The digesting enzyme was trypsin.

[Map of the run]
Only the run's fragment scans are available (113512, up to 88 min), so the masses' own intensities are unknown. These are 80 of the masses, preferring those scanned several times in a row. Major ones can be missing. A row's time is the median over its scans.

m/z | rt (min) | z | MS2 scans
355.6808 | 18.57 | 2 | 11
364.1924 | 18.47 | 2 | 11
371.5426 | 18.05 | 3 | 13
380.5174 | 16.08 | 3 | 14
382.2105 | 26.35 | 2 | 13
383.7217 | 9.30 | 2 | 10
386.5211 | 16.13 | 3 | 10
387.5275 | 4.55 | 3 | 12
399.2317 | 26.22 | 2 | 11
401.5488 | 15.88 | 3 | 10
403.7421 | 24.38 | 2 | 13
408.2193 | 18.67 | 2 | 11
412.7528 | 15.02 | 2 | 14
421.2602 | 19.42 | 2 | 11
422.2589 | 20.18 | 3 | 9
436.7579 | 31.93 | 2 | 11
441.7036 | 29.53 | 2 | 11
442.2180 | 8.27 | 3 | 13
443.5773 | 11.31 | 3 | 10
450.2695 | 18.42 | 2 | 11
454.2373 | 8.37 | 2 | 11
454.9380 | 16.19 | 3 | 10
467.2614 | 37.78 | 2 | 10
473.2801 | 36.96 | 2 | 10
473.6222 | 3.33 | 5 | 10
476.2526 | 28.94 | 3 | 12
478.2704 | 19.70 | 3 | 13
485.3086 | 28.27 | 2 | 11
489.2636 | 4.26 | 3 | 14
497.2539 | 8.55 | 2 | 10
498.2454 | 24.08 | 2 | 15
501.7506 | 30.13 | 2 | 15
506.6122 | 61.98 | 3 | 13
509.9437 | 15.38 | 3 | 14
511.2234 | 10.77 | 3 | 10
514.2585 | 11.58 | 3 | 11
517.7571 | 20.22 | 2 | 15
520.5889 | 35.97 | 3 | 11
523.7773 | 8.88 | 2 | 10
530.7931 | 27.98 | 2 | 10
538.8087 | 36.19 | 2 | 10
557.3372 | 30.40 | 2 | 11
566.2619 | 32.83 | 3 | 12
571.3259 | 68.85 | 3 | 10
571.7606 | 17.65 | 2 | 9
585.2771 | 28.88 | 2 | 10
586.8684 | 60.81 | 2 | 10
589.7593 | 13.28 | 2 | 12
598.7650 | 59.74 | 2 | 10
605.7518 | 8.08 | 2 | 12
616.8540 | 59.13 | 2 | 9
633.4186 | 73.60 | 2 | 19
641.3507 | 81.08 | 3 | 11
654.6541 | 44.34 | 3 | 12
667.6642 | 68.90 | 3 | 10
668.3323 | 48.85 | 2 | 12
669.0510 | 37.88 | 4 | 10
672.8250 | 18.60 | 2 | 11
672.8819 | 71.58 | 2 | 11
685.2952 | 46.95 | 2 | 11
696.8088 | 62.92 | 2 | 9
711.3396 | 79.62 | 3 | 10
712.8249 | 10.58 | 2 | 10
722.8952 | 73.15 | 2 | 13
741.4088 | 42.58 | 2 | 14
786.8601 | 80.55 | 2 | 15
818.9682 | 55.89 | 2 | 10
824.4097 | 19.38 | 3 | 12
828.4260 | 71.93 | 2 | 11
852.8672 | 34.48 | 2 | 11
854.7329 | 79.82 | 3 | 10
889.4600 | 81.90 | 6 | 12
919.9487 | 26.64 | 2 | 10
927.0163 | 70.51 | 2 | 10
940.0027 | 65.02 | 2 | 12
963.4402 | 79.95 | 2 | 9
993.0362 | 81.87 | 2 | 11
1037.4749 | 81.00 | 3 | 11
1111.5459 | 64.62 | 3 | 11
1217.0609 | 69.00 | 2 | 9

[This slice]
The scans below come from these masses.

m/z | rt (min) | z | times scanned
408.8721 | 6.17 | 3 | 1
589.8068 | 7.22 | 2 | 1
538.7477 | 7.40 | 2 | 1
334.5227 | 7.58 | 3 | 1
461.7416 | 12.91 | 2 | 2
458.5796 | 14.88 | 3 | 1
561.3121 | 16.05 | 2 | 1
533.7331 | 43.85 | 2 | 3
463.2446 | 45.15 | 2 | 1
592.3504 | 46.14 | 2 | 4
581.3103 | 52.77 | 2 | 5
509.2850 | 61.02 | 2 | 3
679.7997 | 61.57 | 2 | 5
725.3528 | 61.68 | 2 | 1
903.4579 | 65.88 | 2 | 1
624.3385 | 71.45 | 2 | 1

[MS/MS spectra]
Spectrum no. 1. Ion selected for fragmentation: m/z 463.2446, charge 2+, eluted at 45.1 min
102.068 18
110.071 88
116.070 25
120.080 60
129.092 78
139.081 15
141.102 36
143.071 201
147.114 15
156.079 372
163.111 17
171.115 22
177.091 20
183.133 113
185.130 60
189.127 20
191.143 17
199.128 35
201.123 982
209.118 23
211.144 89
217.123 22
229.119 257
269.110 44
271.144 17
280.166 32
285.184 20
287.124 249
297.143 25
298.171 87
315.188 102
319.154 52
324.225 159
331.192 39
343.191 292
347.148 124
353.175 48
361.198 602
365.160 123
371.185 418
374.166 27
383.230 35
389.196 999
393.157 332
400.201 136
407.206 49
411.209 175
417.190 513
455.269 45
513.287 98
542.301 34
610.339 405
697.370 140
Matched peaks: y1 (156.08), y3 (400.20), y4 (513.29), y5 (610.34), y6 (697.37), b2 (229.12), y2-H2O (269.11), a2 (201.12), int(PLLM) (455.27), imm H (110.07)
Hits:
1) DLSPLLMH, 0.99

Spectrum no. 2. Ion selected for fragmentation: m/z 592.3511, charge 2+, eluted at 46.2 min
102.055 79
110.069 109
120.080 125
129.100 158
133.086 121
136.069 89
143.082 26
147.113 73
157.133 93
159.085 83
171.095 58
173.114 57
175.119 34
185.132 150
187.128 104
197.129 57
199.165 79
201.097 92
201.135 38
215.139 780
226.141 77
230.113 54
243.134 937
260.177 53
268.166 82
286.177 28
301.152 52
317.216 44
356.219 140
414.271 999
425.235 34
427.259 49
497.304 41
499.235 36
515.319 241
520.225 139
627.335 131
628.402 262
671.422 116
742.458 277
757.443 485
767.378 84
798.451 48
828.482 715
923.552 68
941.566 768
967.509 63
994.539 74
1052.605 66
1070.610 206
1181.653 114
Matched peaks: y1 (147.11), y3 (317.22), y4 (414.27), y5 (515.32), y6 (628.40), y7 (757.44), y8 (828.48), y9 (941.57), y10 (1070.61), b2 (243.13), b3 (356.22), b4 (427.26), y5-H2O (497.30), y9-H2O (923.55), y10-H2O (1052.61), a2 (215.14), int(PGL) (268.17), imm E (102.06)
Hits:
1) IELAELTPGLK, 0.99

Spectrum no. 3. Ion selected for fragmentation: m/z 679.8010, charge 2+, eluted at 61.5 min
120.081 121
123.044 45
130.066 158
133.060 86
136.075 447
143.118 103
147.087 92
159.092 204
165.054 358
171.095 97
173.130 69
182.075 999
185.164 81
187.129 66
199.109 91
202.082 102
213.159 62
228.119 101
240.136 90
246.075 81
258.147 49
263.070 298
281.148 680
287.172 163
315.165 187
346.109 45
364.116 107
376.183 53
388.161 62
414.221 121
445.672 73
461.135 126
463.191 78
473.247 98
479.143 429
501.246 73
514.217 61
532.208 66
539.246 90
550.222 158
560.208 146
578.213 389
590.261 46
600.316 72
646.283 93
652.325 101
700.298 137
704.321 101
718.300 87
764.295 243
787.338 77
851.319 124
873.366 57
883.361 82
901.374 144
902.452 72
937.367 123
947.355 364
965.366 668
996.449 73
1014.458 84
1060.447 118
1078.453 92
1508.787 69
Matched peaks: y2 (281.15), b2 (263.07), b3 (364.12), b4 (479.14), b5 (578.21), b6 (764.30), b7 (851.32), b9 (965.37), b10 (1078.45), b3-H2O (346.11), b4-H2O (461.14), b5-CH4SO (514.22), b5-H2O (560.21), b6-CH4SO (700.30), b9-CH4SO (901.37), b9-H2O (947.36), b10-CH4SO (1014.46), b10-H2O (1060.45), a9 (937.37), int(IV-CO) (185.16), int(SGG) (202.08), int(IV) (213.16), int(SGGI) (315.17), int(WSGG) (388.16), imm Y (136.08), imm W (159.09)
Hits:
1) DM(+15.99)TDVWSGGIVY, 0.99

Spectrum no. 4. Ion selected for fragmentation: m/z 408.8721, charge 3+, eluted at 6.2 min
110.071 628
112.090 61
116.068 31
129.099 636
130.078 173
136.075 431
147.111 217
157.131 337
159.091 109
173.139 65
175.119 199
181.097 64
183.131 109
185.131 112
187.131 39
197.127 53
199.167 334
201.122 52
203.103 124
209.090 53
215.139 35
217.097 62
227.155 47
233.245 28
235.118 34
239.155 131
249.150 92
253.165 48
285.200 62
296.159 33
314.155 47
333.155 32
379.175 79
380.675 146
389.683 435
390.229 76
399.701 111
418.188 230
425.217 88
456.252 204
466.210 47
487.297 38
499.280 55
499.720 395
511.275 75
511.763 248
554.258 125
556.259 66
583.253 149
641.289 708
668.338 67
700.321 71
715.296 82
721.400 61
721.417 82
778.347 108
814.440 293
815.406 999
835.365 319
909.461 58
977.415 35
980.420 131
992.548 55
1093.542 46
Matched peaks: y1 (175.12), y3 (425.22), y4 (554.26), y5 (641.29), y6 (778.35), y6++ (389.68), y7 (835.37), y7++ (418.19), y8++ (499.72), y9++ (556.26), y6-H2O++ (380.68), y8-H2O (980.42), imm H (110.07), imm Y (136.08)
Hits:
1) IIYGHSESYR, 0.99

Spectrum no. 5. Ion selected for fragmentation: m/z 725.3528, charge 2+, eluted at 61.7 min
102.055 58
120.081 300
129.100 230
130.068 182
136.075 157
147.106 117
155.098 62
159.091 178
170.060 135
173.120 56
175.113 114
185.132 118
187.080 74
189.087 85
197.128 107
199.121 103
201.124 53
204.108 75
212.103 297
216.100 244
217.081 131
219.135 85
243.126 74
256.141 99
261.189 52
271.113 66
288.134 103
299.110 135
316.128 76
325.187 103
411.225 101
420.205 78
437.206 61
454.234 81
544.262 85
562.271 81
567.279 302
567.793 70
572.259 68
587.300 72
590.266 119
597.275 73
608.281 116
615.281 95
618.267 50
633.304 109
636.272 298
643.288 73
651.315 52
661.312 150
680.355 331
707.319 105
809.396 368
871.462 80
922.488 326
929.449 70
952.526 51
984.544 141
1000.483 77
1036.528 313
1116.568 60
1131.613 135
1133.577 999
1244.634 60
Matched peaks: y3 (420.21), y4 (567.28), y5 (680.36), y6 (809.40), y7 (922.49), y8 (1036.53), y9 (1133.58), b2 (316.13), y9-NH3 (1116.57), y10-H2O (1244.63), a2 (288.13), int(PNL) (325.19), int(EPNL) (454.23), imm E (102.06), imm F (120.08), imm W (159.09)
Hits:
1) WEPNLELFMNR with an M+1 precursor, 0.99

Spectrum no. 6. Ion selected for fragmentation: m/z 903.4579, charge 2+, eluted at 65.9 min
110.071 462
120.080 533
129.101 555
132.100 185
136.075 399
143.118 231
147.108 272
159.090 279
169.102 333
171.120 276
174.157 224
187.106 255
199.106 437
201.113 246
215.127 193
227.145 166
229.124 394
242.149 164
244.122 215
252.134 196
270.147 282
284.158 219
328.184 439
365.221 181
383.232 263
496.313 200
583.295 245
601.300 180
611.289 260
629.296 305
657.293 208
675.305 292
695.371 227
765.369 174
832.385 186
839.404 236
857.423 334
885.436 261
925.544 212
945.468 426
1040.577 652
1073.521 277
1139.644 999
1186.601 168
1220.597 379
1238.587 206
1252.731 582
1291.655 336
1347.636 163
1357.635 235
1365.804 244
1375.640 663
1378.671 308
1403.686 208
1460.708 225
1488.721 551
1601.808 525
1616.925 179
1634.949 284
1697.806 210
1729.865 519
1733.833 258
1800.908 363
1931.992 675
Matched peaks: y6 (695.37), y8 (945.47), y9 (1073.52), y10 (1220.60), y11 (1291.66), y12 (1378.67), b3 (328.18), y1-H2O (129.10), y13-NH3 (1460.71), imm F (120.08), imm Y (136.08)
Hits:
1) IDVVSAFQSYGQYLSK with an M+1 precursor, 0.90

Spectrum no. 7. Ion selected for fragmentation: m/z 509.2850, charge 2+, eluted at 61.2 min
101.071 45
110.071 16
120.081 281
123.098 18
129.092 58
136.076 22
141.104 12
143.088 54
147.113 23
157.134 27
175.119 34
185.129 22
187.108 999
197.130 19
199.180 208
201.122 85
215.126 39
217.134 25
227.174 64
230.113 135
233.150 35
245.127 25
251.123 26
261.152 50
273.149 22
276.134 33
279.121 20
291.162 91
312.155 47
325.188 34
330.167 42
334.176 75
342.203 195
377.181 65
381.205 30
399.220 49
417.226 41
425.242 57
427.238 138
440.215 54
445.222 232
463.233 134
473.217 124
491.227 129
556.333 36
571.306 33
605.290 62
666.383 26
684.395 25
Matched peaks: y2 (187.11), y3 (334.18), b2 (227.17), b3 (342.20), b5 (556.33), b6 (684.40), b6-H2O (666.38), a2 (199.18), int(FP-CO) (217.13), int(TQ) (230.11), int(FP) (245.13), int(QF) (276.13), int(DLT-H2O) (312.16), int(DLT) (330.17), int(TQF) (377.18), imm Q (101.07), imm F (120.08)
Hits:
1) LIDLTQFPA, 0.50
2) LIDITQFPA, 0.50
Mass alone cannot separate the I and L versions.

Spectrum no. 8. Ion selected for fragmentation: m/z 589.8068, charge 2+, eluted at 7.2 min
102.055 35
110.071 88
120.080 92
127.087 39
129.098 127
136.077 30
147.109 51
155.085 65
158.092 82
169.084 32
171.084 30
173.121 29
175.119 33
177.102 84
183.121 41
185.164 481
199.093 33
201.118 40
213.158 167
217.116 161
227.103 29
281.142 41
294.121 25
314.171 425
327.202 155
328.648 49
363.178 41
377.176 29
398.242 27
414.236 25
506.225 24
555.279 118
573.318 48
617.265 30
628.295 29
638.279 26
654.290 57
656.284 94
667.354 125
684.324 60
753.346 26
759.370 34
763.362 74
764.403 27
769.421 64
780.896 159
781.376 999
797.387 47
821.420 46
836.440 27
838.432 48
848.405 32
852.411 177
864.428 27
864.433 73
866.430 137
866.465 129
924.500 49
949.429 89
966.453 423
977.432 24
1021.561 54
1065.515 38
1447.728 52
Matched peaks: y5 (555.28), y6 (684.32), y7 (781.38), y8 (852.41), y9 (966.45), y10 (1065.52), b2 (213.16), b3 (327.20), b4 (398.24), y7-H2O (763.36), y9-NH3 (949.43), a2 (185.16), int(PE) (227.10), imm E (102.06), imm Y (136.08)
Hits:
1) LVNAPEGSYTK, 0.99

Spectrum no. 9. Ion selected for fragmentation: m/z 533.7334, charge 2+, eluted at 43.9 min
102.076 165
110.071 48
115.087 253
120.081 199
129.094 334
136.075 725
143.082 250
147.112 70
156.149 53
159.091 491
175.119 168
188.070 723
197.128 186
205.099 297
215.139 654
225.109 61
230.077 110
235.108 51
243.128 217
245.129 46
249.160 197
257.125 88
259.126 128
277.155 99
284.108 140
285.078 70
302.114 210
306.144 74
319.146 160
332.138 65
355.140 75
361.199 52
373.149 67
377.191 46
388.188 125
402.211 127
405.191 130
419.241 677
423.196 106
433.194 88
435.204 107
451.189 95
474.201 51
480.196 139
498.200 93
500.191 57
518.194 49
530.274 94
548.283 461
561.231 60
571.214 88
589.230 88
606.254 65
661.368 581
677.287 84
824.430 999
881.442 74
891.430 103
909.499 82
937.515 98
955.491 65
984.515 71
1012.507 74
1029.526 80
Matched peaks: y1 (205.10), y2 (319.15), b2 (143.08), b3 (257.13), b6 (606.25), b7 (677.29), y2-NH3 (302.11), y3-NH3 (373.15), b6-NH3 (589.23), a2 (115.09), imm F (120.08), imm W (159.09)
Hits:
1) AANDSFAANW, 0.90

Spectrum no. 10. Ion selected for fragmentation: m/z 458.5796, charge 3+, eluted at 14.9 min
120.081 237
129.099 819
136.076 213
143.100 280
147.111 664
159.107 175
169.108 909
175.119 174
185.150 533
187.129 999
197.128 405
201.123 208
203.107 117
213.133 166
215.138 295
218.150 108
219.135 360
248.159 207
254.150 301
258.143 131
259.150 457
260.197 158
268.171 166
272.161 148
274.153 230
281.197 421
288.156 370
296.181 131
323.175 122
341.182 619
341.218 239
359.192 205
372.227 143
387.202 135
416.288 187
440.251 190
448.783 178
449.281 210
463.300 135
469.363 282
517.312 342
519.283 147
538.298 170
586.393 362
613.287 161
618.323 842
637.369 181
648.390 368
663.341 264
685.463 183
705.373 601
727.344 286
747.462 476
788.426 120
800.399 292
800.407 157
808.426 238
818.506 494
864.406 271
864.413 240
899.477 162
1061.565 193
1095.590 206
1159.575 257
Matched peaks: y1 (147.11), y2 (218.15), y7 (727.34), y8 (864.41), y11 (1159.58), y11+++ (387.20), b2 (215.14), y2-NH3 (201.12), y3-NH3 (258.14), y7-CH4SO (663.34), y8-CH4SO (800.40), y9-CH4SO (899.48), y11-CH4SO (1095.59), b2-H2O (197.13), imm F (120.08)
Hits:
1) ITPVVHFTM(+15.99)GGAK, 0.90

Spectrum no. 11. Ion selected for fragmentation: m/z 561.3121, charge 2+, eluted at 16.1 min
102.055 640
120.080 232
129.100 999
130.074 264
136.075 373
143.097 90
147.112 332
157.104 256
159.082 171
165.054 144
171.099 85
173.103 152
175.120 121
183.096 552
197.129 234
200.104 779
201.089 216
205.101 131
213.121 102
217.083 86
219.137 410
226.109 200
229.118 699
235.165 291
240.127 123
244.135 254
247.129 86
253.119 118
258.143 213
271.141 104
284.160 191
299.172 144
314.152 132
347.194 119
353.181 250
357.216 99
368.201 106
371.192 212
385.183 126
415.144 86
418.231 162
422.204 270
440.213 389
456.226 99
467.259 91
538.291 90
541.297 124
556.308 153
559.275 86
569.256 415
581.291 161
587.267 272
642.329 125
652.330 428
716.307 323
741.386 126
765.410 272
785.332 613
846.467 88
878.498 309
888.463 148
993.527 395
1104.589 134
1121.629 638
Matched peaks: y1 (147.11), y3 (347.19), y4 (418.23), y5 (581.29), y6 (652.33), y7 (765.41), y8 (878.50), y9 (993.53), b3 (357.22), b8 (846.47), y2-H2O (258.14), imm E (102.06), imm Y (136.08)
Hits:
1) KDLLAYAAEK, 0.99

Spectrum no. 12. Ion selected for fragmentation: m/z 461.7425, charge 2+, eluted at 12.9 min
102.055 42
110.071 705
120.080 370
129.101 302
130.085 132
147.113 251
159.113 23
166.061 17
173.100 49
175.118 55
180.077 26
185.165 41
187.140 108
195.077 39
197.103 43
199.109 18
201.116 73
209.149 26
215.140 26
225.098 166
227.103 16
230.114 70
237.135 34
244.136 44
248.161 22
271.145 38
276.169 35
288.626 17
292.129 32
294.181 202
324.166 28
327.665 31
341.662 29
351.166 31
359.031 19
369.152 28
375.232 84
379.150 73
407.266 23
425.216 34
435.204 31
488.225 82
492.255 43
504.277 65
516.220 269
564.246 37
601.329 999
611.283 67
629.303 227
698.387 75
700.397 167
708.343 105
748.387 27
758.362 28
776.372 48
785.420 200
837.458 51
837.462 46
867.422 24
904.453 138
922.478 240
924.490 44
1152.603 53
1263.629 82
Matched peaks: y1 (147.11), y2 (294.18), y3 (407.27), y6 (698.39), y7 (785.42), b2 (225.10), b4 (369.15), b5 (516.22), b6 (629.30), b7 (776.37), y1-H2O (129.10), y1-NH3 (130.09), y2-H2O (276.17), b7-H2O (758.36), a2 (197.10), a5 (488.23), p (922.48), int(SGF) (292.13), imm H (110.07), imm F (120.08)
Hits:
1) HSSGFIFK, 0.99

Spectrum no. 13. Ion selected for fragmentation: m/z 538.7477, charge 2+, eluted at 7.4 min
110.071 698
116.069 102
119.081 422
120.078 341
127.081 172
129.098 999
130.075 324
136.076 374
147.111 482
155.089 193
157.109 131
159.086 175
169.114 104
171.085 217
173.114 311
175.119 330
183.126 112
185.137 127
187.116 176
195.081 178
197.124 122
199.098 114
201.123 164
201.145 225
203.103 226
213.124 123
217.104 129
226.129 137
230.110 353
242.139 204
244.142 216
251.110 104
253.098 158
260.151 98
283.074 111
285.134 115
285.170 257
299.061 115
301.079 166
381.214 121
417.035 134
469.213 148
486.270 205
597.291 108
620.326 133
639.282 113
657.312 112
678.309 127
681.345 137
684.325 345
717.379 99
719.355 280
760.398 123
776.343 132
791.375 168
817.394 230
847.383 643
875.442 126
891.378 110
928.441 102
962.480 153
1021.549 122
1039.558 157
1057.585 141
Matched peaks: y1 (147.11), y3 (381.21), y5 (597.29), y6 (684.33), y7 (847.38), b2 (230.11), imm Y (136.08)
Hits:
1) TQYSTDFSK, 0.99

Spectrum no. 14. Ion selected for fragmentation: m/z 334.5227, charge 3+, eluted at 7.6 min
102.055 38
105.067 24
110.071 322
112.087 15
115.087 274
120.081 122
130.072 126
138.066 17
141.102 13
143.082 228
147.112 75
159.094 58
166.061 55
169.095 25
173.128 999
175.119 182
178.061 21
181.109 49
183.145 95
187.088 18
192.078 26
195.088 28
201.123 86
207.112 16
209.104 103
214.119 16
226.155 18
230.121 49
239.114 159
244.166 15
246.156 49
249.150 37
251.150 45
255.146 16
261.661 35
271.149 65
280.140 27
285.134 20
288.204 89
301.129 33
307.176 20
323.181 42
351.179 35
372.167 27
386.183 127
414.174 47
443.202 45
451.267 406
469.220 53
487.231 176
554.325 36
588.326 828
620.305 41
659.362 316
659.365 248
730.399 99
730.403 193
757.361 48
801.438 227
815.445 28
Matched peaks: y1 (175.12), y2 (288.20), y3 (451.27), y4 (588.33), y5 (659.36), y6 (730.40), y7 (801.44), b2 (201.12), a2 (173.13), a3 (244.17), int(AA-CO) (115.09), int(AA) (143.08), int(AH-CO) (181.11), int(AH) (209.10), int(AAA) (214.12), int(AAH) (280.14), int(HY) (301.13), int(AAAH) (351.18), int(AHY) (372.17), int(AAHY) (443.20), imm H (110.07), imm R-NH3 (112.09)
Hits:
1) SIAAAHYIR, 0.99

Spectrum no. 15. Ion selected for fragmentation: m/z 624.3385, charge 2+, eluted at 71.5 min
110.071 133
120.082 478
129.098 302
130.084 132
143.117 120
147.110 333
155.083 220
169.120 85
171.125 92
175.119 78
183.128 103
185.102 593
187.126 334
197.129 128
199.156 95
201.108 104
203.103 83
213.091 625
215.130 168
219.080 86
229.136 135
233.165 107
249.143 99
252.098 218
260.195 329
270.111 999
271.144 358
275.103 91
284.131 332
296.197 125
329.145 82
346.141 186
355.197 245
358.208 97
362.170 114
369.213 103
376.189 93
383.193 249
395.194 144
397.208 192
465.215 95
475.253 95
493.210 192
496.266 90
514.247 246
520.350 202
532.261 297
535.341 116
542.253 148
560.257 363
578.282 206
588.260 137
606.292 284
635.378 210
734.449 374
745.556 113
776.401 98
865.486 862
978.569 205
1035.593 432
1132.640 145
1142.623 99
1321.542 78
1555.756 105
Matched peaks: y1 (147.11), y2 (260.20), y4 (520.35), y5 (635.38), y6 (734.45), y7 (865.49), y8 (978.57), y9 (1035.59), y10 (1132.64), b2 (213.09), b3 (270.11), b4 (383.19), b3-H2O (252.10), a4 (355.20), int(PG) (155.08), int(MVD) (346.14), int(VDF) (362.17), int(DFI) (376.19), int(VDFI) (475.25), int(MVDF) (493.21), imm F (120.08)
Hits:
1) DPGLMVDFIIK, 0.99

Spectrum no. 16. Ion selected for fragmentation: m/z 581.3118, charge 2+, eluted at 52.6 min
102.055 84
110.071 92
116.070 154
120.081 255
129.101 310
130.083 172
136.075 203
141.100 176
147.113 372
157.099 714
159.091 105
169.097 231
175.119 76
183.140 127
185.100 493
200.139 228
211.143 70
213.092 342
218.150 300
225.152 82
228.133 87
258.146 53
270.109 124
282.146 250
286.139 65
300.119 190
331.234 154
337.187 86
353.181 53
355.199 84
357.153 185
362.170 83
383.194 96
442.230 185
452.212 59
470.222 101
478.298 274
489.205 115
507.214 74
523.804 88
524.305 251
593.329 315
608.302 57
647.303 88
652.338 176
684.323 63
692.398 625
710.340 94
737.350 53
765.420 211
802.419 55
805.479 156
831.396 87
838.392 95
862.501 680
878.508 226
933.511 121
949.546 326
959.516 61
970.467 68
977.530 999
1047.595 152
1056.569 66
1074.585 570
Matched peaks: y1 (147.11), y2 (218.15), y3 (331.23), y4 (478.30), y5 (593.33), y6 (692.40), y7 (805.48), y8 (862.50), y9 (977.53), y10 (1074.59), b3 (300.12), b5 (470.22), b7 (684.32), b8 (831.40), y1-H2O (129.10), y2-H2O (200.14), y9-H2O (959.52), y10-H2O (1056.57), b5-H2O (452.21), a2 (157.10), a5 (442.23), int(PDG) (270.11), int(DGL) (286.14), int(VDF) (362.17), int(PDGL) (383.19), imm F (120.08)
Hits:
1) SPDGLVDFLAK, 0.99

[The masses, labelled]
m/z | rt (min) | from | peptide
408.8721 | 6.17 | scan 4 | IIYGHSESYR
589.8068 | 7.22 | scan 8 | LVNAPEGSYTK
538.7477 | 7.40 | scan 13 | TQYSTDFSK
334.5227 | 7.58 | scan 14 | SIAAAHYIR
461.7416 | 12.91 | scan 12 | HSSGFIFK
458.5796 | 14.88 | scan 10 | ITPVVHFTM(+15.99)GGAK
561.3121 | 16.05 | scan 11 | KDLLAYAAEK
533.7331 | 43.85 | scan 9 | AANDSFAANW
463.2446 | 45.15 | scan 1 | DLSPLLMH
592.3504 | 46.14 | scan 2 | IELAELTPGLK
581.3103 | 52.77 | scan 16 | SPDGLVDFLAK
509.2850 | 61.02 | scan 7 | LIDLTQFPA (I or L uncertain)
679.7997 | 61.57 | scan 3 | DM(+15.99)TDVWSGGIVY
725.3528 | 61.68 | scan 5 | WEPNLELFMNR with an M+1 precursor
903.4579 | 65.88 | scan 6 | IDVVSAFQSYGQYLSK with an M+1 precursor
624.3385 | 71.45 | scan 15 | DPGLMVDFIIK